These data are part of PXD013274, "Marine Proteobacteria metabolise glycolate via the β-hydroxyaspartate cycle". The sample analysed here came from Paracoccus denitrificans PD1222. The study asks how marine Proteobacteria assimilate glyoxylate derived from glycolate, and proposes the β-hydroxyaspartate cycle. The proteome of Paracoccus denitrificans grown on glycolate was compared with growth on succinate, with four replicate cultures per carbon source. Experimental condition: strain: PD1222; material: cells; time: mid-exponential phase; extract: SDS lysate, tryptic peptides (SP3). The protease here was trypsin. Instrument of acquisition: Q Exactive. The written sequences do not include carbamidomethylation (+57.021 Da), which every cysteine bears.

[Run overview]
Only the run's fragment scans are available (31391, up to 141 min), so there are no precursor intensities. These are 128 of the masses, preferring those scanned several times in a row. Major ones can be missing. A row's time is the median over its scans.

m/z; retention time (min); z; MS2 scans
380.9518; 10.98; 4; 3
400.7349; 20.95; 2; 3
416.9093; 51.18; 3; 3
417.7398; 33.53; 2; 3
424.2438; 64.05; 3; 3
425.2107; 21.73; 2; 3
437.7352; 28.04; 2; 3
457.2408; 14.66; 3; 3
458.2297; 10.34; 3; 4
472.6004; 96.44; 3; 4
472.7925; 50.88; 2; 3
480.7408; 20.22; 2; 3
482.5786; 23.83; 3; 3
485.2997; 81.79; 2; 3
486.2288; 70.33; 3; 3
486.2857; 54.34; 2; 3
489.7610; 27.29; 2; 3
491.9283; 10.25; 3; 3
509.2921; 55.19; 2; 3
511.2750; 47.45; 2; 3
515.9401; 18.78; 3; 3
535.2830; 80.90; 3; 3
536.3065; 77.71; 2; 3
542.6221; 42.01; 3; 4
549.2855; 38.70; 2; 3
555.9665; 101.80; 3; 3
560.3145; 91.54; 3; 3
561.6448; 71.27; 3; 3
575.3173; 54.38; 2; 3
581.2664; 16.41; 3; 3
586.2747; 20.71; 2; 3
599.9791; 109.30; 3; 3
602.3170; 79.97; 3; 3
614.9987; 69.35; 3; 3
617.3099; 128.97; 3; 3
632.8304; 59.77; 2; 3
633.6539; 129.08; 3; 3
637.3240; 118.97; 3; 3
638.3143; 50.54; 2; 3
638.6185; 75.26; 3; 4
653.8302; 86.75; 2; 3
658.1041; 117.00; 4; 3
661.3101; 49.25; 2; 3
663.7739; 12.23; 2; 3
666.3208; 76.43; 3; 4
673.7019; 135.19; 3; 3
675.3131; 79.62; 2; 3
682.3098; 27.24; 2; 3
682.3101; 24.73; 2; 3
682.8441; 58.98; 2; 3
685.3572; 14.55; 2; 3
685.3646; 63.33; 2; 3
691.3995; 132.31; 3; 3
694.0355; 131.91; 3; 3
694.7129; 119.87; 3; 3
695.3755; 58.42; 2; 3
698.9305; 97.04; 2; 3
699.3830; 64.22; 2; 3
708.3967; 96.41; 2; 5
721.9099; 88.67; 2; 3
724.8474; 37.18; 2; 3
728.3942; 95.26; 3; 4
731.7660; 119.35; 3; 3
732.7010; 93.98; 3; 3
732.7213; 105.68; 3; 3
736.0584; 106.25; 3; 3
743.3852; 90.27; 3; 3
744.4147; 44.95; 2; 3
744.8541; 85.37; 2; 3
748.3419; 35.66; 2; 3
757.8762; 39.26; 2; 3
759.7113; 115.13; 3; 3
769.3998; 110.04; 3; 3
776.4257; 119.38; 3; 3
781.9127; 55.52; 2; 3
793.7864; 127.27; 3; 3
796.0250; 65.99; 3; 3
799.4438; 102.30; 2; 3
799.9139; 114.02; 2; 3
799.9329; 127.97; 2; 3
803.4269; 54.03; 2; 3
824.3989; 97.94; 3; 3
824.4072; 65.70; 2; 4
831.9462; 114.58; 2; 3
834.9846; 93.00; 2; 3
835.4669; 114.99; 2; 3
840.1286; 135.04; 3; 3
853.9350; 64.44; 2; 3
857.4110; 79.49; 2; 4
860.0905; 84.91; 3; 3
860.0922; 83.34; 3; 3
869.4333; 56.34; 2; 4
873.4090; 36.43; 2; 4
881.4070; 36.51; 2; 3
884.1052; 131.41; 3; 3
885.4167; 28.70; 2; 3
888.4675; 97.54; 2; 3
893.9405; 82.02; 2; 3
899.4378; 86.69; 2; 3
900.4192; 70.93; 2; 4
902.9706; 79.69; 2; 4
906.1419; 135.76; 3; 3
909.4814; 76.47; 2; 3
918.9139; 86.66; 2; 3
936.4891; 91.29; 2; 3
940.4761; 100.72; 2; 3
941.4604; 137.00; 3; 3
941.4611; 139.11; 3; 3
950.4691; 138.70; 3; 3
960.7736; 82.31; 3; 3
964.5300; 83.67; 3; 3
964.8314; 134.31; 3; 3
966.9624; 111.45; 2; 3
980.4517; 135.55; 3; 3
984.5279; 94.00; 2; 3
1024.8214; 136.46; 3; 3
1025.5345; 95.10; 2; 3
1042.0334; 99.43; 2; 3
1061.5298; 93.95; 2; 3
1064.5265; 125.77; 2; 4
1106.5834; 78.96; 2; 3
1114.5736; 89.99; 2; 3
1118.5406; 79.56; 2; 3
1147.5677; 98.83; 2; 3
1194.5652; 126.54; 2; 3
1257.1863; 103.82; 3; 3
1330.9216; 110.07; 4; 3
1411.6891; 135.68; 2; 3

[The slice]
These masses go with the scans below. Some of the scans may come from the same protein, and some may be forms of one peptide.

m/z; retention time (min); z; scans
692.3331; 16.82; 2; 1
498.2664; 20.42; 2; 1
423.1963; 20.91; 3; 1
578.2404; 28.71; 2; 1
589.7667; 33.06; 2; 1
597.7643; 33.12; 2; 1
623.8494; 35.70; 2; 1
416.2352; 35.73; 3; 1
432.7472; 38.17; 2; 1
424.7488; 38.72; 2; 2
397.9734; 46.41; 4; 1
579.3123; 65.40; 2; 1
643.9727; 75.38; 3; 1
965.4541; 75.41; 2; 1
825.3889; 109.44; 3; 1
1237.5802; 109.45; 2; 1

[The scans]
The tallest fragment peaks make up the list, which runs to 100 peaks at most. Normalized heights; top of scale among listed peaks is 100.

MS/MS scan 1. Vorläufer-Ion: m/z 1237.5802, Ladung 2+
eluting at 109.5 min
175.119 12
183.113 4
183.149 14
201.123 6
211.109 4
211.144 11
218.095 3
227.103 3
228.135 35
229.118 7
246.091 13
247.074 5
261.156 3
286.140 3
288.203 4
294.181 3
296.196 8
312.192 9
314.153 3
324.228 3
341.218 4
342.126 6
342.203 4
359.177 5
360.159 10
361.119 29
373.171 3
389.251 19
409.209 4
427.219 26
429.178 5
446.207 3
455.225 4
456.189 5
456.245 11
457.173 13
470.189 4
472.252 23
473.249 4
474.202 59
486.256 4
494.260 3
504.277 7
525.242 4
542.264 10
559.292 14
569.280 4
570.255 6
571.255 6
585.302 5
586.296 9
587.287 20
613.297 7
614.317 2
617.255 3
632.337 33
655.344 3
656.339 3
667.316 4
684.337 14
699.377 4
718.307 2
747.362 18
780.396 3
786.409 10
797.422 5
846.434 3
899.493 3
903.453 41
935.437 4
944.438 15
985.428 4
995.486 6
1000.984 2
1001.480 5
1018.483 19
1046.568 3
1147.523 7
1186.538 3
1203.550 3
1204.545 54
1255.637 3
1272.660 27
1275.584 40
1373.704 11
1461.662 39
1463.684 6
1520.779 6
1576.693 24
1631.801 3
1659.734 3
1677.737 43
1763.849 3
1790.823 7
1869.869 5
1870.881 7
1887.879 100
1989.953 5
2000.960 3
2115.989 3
Suggested sequence: LNMDLPITDWAGEDGVDQDTIR, probability 0.99
Source protein: Protein translocase subunit SecA (secA, A1B592)
Fragment annotation:
mz,ion
1887.879,y17
474.202,b4
1204.545,y11
1677.737,y15
903.453,y8
1275.584,y12
1461.662,y13
228.135,b2
632.337,y5
361.119,internal NMD
427.219,internal PITD
1576.693,y14
587.287,b5
389.251,y3
1018.483,y9
747.362,y6
944.438,y17(2+)
559.292,a5
183.149,internal LP-28
684.337,b6
246.091,internal NM
457.173,b4-17
175.119,y1
211.144,internal LP
360.159,internal MDL
312.192,internal PIT
1790.823,y16
1147.523,y10
504.277,y4
613.297,internal PITDW
229.118,internal DL
1870.881,y17-18 iso1
995.486,b9-18
570.255,b5-17
247.074,internal MD
797.422,b7
1869.869,y17-18
1001.480,y18(2+) iso1
359.177,b3
456.189,b4-18
211.109,b2-17
935.437,y17-18(2+)
667.316,b6-17
288.203,y2
569.280,b5-18
2000.960,y18
2115.989,y19
780.396,b7-17
446.207,a4
846.434,y7
1659.734,y15-18
1186.538,y11-18
294.181,internal PIT-18
218.095,internal NM-28
324.228,internal LPI
1000.984,y18(2+)
Further peaks fit a co-eluting peptide: ISIGDPEDQFTPEFLSLNPNNK, 2+, precursor 1238.11. Ions: b2 201.123, y2 261.156, y4 472.252, b5 486.256, y5 586.296, y6 699.377, y7 786.409, y8 899.493, y9 1046.568, b11 1203.550, y11 1272.660, y12 1373.704, y13 1520.779, y17 1989.953

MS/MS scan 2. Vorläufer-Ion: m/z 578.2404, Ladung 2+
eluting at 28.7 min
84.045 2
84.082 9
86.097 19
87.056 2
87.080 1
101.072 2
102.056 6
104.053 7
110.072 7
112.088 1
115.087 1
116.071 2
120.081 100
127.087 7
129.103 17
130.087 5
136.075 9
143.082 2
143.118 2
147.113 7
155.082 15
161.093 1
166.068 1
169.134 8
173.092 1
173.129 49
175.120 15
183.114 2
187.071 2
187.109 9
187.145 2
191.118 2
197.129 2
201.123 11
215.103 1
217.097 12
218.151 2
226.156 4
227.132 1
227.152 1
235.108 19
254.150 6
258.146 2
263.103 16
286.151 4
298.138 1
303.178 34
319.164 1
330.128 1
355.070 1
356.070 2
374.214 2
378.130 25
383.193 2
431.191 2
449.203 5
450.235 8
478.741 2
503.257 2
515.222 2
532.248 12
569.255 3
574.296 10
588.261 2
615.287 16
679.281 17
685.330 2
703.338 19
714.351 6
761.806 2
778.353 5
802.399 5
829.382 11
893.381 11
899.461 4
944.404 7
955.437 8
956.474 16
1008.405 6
Suggested sequence: FDDVM[Oxidation]NDQR, probability 0.99
Source protein: Protein translocase subunit SecA (secA, A1B592)
Fragment annotation:
mz,ion
120.081,imm. F
303.178,y2
378.130,b3
235.108,a2
679.281,y5
615.287,y5-64
263.103,b2
175.120,y1
532.248,y4
829.382,y7-64
893.381,y7
187.109,internal DV-28
104.053,imm. M
944.404,y8-64
714.351,y6-64
1008.405,y8
778.353,y6
286.151,y2-17
87.056,imm. N
84.045,imm. Q-17
515.222,y4-17
101.072,imm. Q
112.088,imm. R-17
215.103,internal DV
330.128,internal DDV
Further peaks fit a co-eluting peptide: SLGPVEAEAQR, 2+, precursor 578.80. Ions: b2 201.123, b3 258.146, y3 374.214, y4 503.257, y5 574.296, y6 703.338, y8 899.461, y9 956.474

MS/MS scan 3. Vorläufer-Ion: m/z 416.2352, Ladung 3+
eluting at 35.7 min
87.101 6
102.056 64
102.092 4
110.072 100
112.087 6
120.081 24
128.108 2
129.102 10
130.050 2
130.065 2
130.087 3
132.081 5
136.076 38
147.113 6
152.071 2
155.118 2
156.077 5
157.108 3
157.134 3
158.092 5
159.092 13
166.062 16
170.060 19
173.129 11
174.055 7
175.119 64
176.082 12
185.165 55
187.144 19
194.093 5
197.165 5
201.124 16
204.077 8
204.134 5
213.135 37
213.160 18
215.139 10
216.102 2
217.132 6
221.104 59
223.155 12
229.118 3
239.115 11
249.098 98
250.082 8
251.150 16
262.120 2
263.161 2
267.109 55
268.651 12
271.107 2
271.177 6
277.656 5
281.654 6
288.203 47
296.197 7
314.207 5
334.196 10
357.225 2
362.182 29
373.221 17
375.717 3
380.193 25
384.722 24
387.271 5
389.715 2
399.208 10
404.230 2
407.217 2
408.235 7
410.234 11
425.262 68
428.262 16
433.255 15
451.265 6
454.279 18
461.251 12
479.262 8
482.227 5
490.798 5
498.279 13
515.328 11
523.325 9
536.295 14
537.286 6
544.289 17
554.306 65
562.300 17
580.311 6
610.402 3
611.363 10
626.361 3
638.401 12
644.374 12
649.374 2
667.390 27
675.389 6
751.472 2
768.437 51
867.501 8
Suggested sequence: EHLVTLEHLR, probability 0.99
Source protein: Protein translocase subunit SecA (secA, A1B592)
Fragment annotation:
mz,ion
110.072,imm. H
249.098,b2-18
425.262,y3
554.306,y4
102.056,a1
175.119,y1
267.109,b2
185.165,internal LV-28
768.437,y6
288.203,y2
213.135,y3(2+)
362.182,b3-18
667.390,y5
380.193,b3
384.722,y6(2+)
187.144,internal TL-28
213.160,internal LV
373.221,y9(3+)
562.300,b5-18
201.124,internal VT
251.150,internal HL
536.295,y4-18
268.651,y4-18(2+)
461.251,b4-18
223.155,internal HL-28
239.115,a2
410.234,precursor-18(3+)
173.129,internal VT-28
215.139,internal TL
334.196,y5(2+)
479.262,b4
867.501,y7
408.235,y3-17
296.197,internal LVT-18
675.389,b6-18
271.177,y2-17
580.311,b5
451.265,a4
281.654,b5-18(2+)
112.087,imm. R-17
314.207,internal LVT
158.092,y1-17
490.798,y8(2+)
277.656,y4(2+)
375.717,y6-18(2+)
157.108,y1-18
649.374,y5-18

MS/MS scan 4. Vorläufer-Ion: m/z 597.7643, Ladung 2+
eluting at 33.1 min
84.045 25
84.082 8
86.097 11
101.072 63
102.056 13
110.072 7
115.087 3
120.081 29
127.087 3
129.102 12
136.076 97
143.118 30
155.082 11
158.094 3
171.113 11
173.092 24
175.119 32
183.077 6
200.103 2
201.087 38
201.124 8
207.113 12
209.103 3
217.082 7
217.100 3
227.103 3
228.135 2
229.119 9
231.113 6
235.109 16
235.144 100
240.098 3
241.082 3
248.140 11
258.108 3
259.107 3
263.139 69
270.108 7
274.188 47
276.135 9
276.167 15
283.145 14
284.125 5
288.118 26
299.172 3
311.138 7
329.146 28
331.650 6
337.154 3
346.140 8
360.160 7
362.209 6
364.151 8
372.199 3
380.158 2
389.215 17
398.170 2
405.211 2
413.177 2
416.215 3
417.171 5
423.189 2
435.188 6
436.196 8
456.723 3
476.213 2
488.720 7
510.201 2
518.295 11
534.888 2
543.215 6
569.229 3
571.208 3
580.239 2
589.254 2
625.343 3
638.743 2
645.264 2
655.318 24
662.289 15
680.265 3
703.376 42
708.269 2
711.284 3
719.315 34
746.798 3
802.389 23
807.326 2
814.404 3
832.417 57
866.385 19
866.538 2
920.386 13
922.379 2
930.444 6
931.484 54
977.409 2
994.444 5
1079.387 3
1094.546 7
Suggested sequence: AEQFGPENM[Oxidation]R, probability 0.99
Source protein: Protein translocase subunit SecA (secA, A1B592)
Fragment annotation:
mz,ion
101.072,imm. Q
201.087,b2
719.315,y6
175.119,y1
120.081,imm. F
329.146,b3
84.045,imm. E-18
655.318,y6-64
173.092,a2
802.389,y7-64
866.385,y7
662.289,y5
102.056,imm. E
436.196,y3
360.160,y6(2+)
488.720,y8-18(2+)
311.138,b3-18
183.077,b2-18
930.444,y8-64
331.650,y5(2+)
284.125,internal GPE
994.444,y8
372.199,y3-64
158.094,y1-17
476.213,b4
977.409,y8-17
589.254,precursor-17(2+)
398.170,internal GPEN
645.264,y5-17
Further peaks fit a co-eluting peptide: VYVEGQLETR, 2+, precursor 597.31. Ions: b2 263.139, y2 276.167, b3 362.209, y3 405.211, y4 518.295, y6 703.376, y7 832.417, y8 931.484, y9 1094.546

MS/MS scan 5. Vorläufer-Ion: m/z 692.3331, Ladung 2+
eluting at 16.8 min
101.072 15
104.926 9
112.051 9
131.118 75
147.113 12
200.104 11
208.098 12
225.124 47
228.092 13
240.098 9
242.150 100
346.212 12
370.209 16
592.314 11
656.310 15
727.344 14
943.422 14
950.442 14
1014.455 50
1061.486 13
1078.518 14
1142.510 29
Suggested sequence: IQQATDAYM[Oxidation]AQK, probability 0.99
Source protein: Protein translocase subunit SecA (secA, A1B592)
Fragment annotation:
mz,ion
242.150,b2
1014.455,y9
225.124,b2-17
1142.510,y10
370.209,b3
101.072,imm. Q
656.310,y5
1078.518,y10-64
943.422,y8
727.344,y6
147.113,y1
346.212,y3
200.104,internal QA

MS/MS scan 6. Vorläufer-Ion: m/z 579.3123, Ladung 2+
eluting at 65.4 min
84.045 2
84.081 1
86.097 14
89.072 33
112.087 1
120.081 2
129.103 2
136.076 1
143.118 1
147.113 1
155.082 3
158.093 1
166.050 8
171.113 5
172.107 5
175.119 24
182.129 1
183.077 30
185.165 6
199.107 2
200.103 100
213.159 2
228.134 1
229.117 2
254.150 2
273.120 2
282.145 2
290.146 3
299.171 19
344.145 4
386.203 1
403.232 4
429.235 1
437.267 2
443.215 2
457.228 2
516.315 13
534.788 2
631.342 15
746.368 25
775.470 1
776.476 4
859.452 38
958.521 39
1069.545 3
Suggested sequence: AQVIDDLIDR, probability 0.99
Source protein: Protein translocase subunit SecA (secA, A1B592)
Fragment annotation:
mz,ion
200.103,b2
958.521,y8
859.452,y7
183.077,b2-17
746.368,y6
175.119,y1
299.171,b3
631.342,y5
86.097,imm. L/I
516.315,y4
185.165,internal VI-28
172.107,a2
344.145,internal IDD
403.232,y3
290.146,y2
1069.545,y9-17
282.145,b3-17
84.045,imm. Q-17
534.788,y9-18(2+)
213.159,internal VI
457.228,internal IDDL
229.117,internal ID
443.215,internal VIDD
273.120,y2-17
386.203,y3-17
112.087,imm. R-17
158.093,y1-17
228.134,internal QV

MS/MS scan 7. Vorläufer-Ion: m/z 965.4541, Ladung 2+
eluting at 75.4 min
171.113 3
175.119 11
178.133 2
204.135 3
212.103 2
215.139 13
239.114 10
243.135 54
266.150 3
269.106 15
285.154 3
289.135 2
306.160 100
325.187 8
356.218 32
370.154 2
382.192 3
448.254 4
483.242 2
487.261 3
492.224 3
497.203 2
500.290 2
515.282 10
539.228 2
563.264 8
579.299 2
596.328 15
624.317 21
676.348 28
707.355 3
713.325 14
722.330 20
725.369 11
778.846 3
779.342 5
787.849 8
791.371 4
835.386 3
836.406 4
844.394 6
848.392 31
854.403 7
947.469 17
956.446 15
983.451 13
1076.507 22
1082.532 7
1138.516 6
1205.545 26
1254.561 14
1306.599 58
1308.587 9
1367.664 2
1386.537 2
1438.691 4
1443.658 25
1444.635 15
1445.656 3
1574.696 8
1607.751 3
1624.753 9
Suggested sequence: LEIMHTEEVGDIAADMR, probability 0.99
Source protein: Protein translocase subunit SecA (secA, A1B592)
Fragment annotation:
mz,ion
306.160,y2
1306.599,y12
243.135,b2
356.218,b3
848.392,y8
676.348,y6
1205.545,y11
1443.658,y13
1076.507,y10
624.317,b5
722.330,y13(2+)
947.469,y9
269.106,internal MH
956.446,precursor-18(2+)
596.328,a5
713.325,y13-18(2+)
1254.561,b11
983.451,b8
215.139,a2
725.369,b6
175.119,y1
239.114,internal HT
1624.753,b15
563.264,y5
1574.696,y14
787.849,y14(2+)
854.403,b7
1082.532,b9
844.394,y15(2+)
779.342,y14-17(2+)
836.406,b7-18
791.371,y7
1438.691,b13
492.224,y4
707.355,b6-18
835.386,y15-18(2+)
487.261,b4
778.846,y14-18(2+)
382.192,internal IMH
1367.664,b12
289.135,y2-17
370.154,internal MHT
483.242,internal IMHT
497.203,internal HTEE

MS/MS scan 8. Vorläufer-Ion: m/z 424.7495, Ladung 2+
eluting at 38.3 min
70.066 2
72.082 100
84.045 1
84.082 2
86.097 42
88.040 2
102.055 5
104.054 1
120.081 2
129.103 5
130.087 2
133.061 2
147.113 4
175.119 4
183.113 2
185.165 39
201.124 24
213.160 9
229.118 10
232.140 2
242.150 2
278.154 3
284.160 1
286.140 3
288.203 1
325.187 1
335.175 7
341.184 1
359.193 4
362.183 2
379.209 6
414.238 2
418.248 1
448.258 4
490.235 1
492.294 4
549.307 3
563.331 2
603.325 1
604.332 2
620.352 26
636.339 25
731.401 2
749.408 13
Suggested sequence: VLSTLGMK, probability 0.99
Source protein: Protein translocase subunit SecA (secA, A1B592)
Fragment annotation:
mz,ion
72.082,imm. V
86.097,imm. L/I
185.165,a2
636.339,y6
201.124,internal LS
213.160,b2
335.175,y3
129.103,y1-18
448.258,y4
147.113,y1
359.193,internal STLG
549.307,y5
278.154,y2
84.082,imm. K-17
183.113,internal LS-18
130.087,y1-17
104.054,imm. M
Further peaks fit a co-eluting peptide: VEGAIFGR, 2+, precursor 424.74. Ions: y1 175.119, b2 229.118, y2 232.140, b3 286.140, y3 379.209, y4 492.294, y5 563.331, y6 620.352

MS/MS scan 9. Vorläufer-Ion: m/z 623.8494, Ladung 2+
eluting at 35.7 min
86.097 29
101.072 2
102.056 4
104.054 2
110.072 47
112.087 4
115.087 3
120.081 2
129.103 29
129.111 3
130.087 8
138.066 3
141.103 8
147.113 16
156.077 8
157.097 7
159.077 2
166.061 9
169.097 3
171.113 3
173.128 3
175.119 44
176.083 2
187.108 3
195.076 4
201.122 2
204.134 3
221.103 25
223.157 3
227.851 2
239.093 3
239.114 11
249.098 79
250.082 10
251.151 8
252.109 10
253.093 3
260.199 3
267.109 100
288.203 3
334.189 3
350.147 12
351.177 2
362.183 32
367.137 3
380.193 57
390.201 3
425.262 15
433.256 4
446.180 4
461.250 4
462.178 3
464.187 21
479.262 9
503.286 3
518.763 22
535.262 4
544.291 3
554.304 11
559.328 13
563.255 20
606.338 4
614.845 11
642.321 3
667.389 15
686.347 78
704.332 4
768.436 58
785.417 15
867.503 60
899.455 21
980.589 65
The same neutral mass as scan 3, at another charge and at about the same time. The peaks in common include that scan's b4, y1, y2, y3, y4, y5, y6 and y7.
Suggested sequence: EHLVTLEHLR, probability 0.99
Source protein: Protein translocase subunit SecA (secA, A1B592)
Fragment annotation:
mz,ion
267.109,b2
249.098,b2-18
980.589,y8
867.503,y7
768.436,y6
380.193,b3
110.072,imm. H
175.119,y1
362.183,b3-18
86.097,imm. L/I
425.262,y3
667.389,y5
559.328,y9(2+)
614.845,precursor-18(2+)
239.114,a2
554.304,y4
479.262,b4
251.151,internal HL
461.250,b4-18
102.056,a1
112.087,imm. R-17
288.203,y2
223.157,internal HL-28
173.128,internal VT-28
201.122,internal VT

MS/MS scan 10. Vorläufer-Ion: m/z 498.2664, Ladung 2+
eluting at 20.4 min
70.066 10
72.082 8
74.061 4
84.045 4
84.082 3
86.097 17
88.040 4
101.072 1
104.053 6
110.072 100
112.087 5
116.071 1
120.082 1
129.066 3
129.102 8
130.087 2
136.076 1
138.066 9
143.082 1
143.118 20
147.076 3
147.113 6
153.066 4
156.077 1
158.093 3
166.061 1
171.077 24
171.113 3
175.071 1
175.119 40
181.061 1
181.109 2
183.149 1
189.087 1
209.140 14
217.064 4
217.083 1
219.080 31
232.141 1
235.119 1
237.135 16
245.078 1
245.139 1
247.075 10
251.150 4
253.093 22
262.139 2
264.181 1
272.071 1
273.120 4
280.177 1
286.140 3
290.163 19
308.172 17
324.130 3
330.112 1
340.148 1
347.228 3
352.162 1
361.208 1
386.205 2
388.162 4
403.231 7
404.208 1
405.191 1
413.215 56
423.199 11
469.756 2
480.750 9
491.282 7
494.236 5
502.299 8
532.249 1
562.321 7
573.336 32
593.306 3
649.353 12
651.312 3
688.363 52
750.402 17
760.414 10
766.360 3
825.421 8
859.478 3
Suggested sequence: GLHDAVIDR, probability 0.99
Source protein: Protein translocase subunit SecA (secA, A1B592)
Fragment annotation:
mz,ion
110.072,imm. H
413.215,y7(2+)
688.363,y6
175.119,y1
573.336,y5
253.093,internal HD
143.118,a2
290.163,b3-18
86.097,imm. L/I
308.172,b3
423.199,b4
825.421,y7
502.299,y4
72.082,imm. V
403.231,y3
112.087,imm. R-17
494.236,b5
88.040,imm. D
273.120,y2-17
251.150,internal LH
158.093,y1-17
286.140,internal DAV
593.306,b6
324.130,internal HDA
171.113,b2
469.756,y8(2+)
386.205,y3-17
280.177,a3
404.208,y7-18(2+)
405.191,b4-18
Further peaks fit a co-eluting peptide: DMTSAGSSLK, 2+, precursor 498.74. Ions: y1 147.113, b2 247.075, y3 347.228, y5 491.282, y6 562.321, y7 649.353, y8 750.402

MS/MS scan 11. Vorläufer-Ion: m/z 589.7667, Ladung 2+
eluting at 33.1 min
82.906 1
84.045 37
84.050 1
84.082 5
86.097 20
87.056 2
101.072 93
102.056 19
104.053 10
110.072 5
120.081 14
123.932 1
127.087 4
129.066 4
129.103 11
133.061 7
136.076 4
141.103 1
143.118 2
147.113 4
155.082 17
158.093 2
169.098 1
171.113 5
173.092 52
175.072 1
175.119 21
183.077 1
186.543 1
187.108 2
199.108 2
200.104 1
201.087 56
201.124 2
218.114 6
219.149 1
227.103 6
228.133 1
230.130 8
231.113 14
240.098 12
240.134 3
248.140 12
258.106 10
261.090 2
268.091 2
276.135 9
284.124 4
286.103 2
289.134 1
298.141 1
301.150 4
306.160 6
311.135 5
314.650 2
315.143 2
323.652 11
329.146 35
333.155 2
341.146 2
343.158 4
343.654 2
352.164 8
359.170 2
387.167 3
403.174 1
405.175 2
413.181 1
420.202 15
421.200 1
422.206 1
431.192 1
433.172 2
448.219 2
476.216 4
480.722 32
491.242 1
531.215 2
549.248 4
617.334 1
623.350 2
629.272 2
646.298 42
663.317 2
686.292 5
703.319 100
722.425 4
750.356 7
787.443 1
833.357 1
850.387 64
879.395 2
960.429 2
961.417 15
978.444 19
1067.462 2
Compared with scan 4, the neutral mass is about 16.00 Da lighter. Shared peaks include that scan's b2, b3, b4 and y1. Moved by the same mass, divided by the ion's charge: that scan's y3 to 420.202, y5 to 646.298, y5(2+) to 323.652, y6 to 703.319, y6(2+) to 352.164.
Suggested sequence: AEQFGPENMR, probability 0.99
Source protein: Protein translocase subunit SecA (secA, A1B592)
Fragment annotation:
mz,ion
703.319,y6
101.072,imm. Q
850.387,y7
201.087,b2
173.092,a2
646.298,y5
84.045,imm. E-18
329.146,b3
480.722,y8-18(2+)
175.119,y1
102.056,imm. E
978.444,y8
155.082,internal GP
420.202,y3
961.417,y8-17
120.081,imm. F
248.140,internal QF-28
323.652,y5(2+)
104.053,imm. M
276.135,internal QF
352.164,y6(2+)
306.160,y2
227.103,internal PE
686.292,y6-17
311.135,b3-18
476.216,b4
343.158,y6-18(2+)
549.248,y4
301.150,a3
127.087,internal GP-28
284.124,internal GPE
387.167,internal EQF-18
315.143,y5-17(2+)
629.272,y5-17
341.146,internal PEN
158.093,y1-17
448.219,a4
87.056,imm. N
333.155,internal QFG
314.650,y5-18(2+)
960.429,y8-18
343.654,y6-17(2+)
405.175,internal EQF
199.108,internal PE-28
833.357,y7-17
403.174,y3-17
431.192,internal FGPE
289.134,y2-17
183.077,b2-18

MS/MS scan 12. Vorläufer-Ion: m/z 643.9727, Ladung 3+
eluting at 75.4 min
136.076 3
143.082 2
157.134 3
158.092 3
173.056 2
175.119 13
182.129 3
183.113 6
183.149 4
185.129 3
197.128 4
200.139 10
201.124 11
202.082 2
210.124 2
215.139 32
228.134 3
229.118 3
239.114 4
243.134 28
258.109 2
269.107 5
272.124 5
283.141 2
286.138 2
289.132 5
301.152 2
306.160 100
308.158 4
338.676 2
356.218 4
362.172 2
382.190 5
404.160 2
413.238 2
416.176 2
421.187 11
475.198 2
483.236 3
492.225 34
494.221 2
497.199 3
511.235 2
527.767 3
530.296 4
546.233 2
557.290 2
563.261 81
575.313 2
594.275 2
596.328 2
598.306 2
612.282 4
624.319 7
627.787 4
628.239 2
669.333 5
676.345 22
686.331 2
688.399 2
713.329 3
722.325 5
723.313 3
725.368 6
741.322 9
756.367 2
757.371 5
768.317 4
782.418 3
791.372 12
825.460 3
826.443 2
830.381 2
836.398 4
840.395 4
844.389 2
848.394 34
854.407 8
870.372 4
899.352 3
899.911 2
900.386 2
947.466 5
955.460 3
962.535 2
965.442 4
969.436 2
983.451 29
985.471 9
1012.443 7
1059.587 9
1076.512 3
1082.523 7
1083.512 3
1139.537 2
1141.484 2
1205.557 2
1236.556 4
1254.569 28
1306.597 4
Same neutral mass as scan 7, at another charge and at about the same time. Shared peaks include that scan's y7, y8, y9, y10, y11, y12, y13(2+) and y15(2+).
Suggested sequence: LEIMHTEEVGDIAADMR, probability 0.99
Source protein: Protein translocase subunit SecA (secA, A1B592)
Fragment annotation:
mz,ion
306.160,y2
563.261,y5
492.225,y4
848.394,y8
215.139,a2
983.451,b8
243.134,b2
1254.569,b11
676.345,y6
175.119,y1
791.372,y7
201.124,internal EV-28
421.187,y3
854.407,b7
1082.523,b9
624.319,b5
725.368,b6
272.124,internal VGD
947.466,y9
722.325,y13(2+)
382.190,internal IMH
269.107,internal MH
289.132,y2-17
1306.597,y12
965.442,b8-18
1236.556,b11-18
836.398,b7-18
356.218,b3
627.787,b11(2+)
239.114,internal HT
497.199,internal HTEE
483.236,internal IMHT
713.329,y13-18(2+)
229.118,internal EV
955.460,a8
1076.512,y10
185.129,internal IA
157.134,internal IA-28
158.092,y1-17
286.138,internal EVG
844.389,y15(2+)
338.676,y6(2+)
1139.537,b10
258.109,internal AAD
404.160,y3-17
546.233,y5-17
173.056,internal GD
594.275,y11-18(2+)
899.911,y16-18(2+)
1205.557,y11
511.235,internal EIMH
143.082,internal AA
475.198,y4-17
830.381,y8-18

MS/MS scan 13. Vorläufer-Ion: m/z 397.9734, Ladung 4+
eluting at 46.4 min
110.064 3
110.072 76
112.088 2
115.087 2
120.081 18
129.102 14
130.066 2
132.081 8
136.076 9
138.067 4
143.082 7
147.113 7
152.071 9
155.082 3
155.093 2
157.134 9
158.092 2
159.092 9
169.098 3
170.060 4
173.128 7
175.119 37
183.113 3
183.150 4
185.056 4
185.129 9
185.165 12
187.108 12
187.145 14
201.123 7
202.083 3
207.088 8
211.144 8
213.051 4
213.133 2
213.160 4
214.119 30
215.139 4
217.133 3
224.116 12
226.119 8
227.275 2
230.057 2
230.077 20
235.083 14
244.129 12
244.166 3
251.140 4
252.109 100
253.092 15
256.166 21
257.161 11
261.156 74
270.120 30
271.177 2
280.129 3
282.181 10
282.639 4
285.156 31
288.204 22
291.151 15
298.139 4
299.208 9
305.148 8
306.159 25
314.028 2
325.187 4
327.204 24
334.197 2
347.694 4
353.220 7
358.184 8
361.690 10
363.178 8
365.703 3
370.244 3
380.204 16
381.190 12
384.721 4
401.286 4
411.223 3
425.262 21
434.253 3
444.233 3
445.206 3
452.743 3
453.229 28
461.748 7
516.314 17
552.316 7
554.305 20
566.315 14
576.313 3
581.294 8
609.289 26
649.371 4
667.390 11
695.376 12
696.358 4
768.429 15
Relative to scan 9, the neutral mass is about 342.18 Da heavier. Recurring here: scan 9's y1, y2, y3, y4, y5 and y6. Moved by the same mass: scan 9's b2 to 609.289 (b4 here).
Suggested sequence: WREHLVTLEHLR, probability 0.99
Source protein: Protein translocase subunit SecA (secA, A1B592)
Fragment annotation:
mz,ion
110.072,imm. H
175.119,y1
453.229,b7-17(2+)
609.289,b4
288.204,y2
425.262,y3
554.305,y4
768.429,y6
667.390,y5
361.690,b5(2+)
159.092,imm. W
581.294,a4
305.148,b4(2+)
461.748,b7(2+)
384.721,y6(2+)
325.187,y5-18(2+)
649.371,y5-18
452.743,b7-18(2+)
444.233,a3
411.223,b6(2+)
434.253,y7(2+)
213.133,y3(2+)
158.092,y1-17
334.197,y5(2+)
112.088,imm. R-17
271.177,y2-17

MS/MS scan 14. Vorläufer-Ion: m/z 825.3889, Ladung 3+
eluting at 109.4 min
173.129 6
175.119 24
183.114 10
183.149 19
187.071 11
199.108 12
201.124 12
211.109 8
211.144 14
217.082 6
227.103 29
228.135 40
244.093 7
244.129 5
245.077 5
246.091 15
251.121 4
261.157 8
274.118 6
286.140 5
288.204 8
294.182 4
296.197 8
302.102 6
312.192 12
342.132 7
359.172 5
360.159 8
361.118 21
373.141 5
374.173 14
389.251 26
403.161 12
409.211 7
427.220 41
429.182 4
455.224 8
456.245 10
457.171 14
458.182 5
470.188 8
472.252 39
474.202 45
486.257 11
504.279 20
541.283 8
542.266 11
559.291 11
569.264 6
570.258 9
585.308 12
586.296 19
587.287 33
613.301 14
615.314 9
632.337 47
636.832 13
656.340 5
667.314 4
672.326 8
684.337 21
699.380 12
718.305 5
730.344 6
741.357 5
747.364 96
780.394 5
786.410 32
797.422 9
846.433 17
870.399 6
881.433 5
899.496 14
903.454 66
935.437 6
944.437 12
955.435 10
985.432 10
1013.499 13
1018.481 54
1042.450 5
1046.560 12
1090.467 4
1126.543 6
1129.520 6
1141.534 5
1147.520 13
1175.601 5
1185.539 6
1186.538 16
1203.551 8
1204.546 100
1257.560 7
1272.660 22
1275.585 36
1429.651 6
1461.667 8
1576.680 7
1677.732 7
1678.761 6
Same neutral mass as scan 1, in a different charge state and at about the same time. The peaks in common include scan 1's y9, y10, y11, y12, y13, y14, y15 and y17(2+).
Suggested sequence: LNMDLPITDWAGEDGVDQDTIR, probability 0.99
Source protein: Protein translocase subunit SecA (secA, A1B592)
Fragment annotation:
mz,ion
1204.546,y11
747.364,y6
903.454,y8
1018.481,y9
632.337,y5
474.202,b4
427.220,internal PITD
228.135,b2
1275.585,y12
587.287,b5
389.251,y3
175.119,y1
361.118,internal NMD
684.337,b6
504.279,y4
183.149,internal LP-28
846.433,y7
1186.538,y11-18
246.091,internal NM
211.144,internal LP
613.301,internal PITDW
457.171,b4-17
1013.499,b9
1147.520,y10
944.437,y17(2+)
312.192,internal PIT
403.161,internal TDW
187.071,internal GE
559.291,a5
615.314,y5-17
797.422,b7
570.258,b5-17
1461.667,y13
211.109,b2-17
360.159,internal MDL
288.204,y2
244.093,internal DQ
1576.680,y14
1257.560,y12-18
1677.732,y15
730.344,y6-17
217.082,internal TD
1129.520,y10-18
935.437,y17-18(2+)
245.077,internal ED
244.129,y4-17(2+)
656.340,a6
359.172,b3
780.394,b7-17
294.182,internal PIT-18
667.314,b6-17
Further peaks fit a co-eluting peptide: ISIGDPEDQFTPEFLSLNPNNK, 3+, precursor 825.74. Ions: b2 201.124, y2 261.157, y4 472.252, b5 486.257, y5 586.296, y6 699.380, y7 786.410, y8 899.496, b9 955.435, y9 1046.560, y10 1175.601, b11 1203.551, y11 1272.660, b13 1429.651

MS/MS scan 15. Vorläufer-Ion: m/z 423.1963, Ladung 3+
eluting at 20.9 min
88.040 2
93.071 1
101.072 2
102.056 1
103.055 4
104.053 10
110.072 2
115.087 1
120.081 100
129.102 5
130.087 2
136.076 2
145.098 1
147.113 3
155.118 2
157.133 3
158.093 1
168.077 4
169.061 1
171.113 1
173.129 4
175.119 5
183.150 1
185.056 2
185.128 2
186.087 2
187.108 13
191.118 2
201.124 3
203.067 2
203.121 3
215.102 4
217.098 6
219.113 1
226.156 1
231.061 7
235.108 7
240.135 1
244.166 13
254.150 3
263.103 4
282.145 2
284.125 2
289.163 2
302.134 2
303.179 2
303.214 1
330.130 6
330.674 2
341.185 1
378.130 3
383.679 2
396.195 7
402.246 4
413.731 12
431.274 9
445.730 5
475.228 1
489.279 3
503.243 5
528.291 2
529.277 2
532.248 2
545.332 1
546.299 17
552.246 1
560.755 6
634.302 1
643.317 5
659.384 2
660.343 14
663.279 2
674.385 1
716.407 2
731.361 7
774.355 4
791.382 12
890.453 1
Relative to scan 2, this peptide measures about 112.10 Da heavier. Shared peaks include that scan's b2 and b3. Moved by the same mass: scan 2's y5 to 791.382 (y6 here), y6 to 890.453 (y7 here).
Suggested sequence: FDDVMNDQRK, probability 0.99
Source protein: Protein translocase subunit SecA (secA, A1B592)
Fragment annotation:
mz,ion
120.081,imm. F
546.299,y4
660.343,y5
187.108,internal DV-28
791.382,y6
104.053,imm. M
431.274,y3
396.195,y6(2+)
235.108,a2
231.061,internal DD
330.130,internal DDV
560.755,y9(2+)
445.730,y7(2+)
503.243,y8(2+)
129.102,y1-18
643.317,y5-17
774.355,y6-17
215.102,internal DV
263.103,b2
147.113,y1
378.130,b3
203.067,internal DD-28
88.040,imm. D
330.674,y5(2+)
101.072,imm. Q
528.291,y4-18
130.087,y1-17
529.277,y4-17
890.453,y7
552.246,y9-17(2+)
303.214,y2

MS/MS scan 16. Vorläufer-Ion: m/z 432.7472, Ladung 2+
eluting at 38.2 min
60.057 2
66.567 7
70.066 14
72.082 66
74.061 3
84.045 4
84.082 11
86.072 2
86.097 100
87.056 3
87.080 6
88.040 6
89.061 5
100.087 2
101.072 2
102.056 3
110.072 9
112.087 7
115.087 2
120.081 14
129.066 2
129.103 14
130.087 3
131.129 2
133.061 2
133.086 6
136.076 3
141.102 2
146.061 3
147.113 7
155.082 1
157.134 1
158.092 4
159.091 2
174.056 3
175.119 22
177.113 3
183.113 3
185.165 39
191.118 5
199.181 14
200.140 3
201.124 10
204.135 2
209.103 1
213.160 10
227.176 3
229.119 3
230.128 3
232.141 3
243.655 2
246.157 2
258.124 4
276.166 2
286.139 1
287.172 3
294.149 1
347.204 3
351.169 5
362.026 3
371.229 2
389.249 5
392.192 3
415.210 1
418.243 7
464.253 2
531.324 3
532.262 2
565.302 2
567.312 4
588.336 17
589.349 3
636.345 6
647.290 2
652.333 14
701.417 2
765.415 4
Relative to scan 8, this peptide measures about 16.00 Da heavier. Recurring here: that scan's b2 and y1. Moved by the same mass: that scan's y2 to 294.149, y3 to 351.169, y4 to 464.253, y5 to 565.302, y6 to 652.333.
Suggested sequence: VLSTLGM[Oxidation]K, probability 0.99
Source protein: Protein translocase subunit SecA (secA, A1B592)
Fragment annotation:
mz,ion
86.097,imm. L/I
72.082,imm. V
185.165,a2
588.336,y6-64
129.103,y1-18
652.333,y6
84.082,imm. K-17
213.160,b2
201.124,internal LS
147.113,y1
351.169,y3
765.415,y7
130.087,y1-17
74.061,imm. T
183.113,internal LS-18
287.172,y3-64
464.253,y4
565.302,y5
701.417,y7-64
294.149,y2

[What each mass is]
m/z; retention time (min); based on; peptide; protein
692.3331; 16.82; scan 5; IQQATDAYM[Oxidation]AQK; secA
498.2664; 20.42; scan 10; GLHDAVIDR; secA
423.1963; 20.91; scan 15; FDDVMNDQRK; secA
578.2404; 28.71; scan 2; FDDVM[Oxidation]NDQR; secA
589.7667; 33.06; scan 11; AEQFGPENMR; secA
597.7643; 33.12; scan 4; AEQFGPENM[Oxidation]R; secA
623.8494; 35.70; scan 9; EHLVTLEHLR; secA
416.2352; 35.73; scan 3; EHLVTLEHLR; secA
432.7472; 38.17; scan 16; VLSTLGM[Oxidation]K; secA
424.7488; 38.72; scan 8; VLSTLGMK; secA
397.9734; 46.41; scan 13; WREHLVTLEHLR; secA
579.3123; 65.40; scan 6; AQVIDDLIDR; secA
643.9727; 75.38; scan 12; LEIMHTEEVGDIAADMR; secA
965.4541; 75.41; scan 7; LEIMHTEEVGDIAADMR; secA
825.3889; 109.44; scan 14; LNMDLPITDWAGEDGVDQDTIR; secA
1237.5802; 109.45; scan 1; LNMDLPITDWAGEDGVDQDTIR; secA

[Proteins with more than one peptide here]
- Scans 1, 2, 3, 4, 5, 6, 7, 8, 9, 10, 11, 12, 13, 14, 15 and 16: 11 peptides of Protein translocase subunit SecA (secA, A1B592). These scans cover residues 601-608, 643-652, 659-685, 700-730, 733-754 and 769-780 of its 901 residues.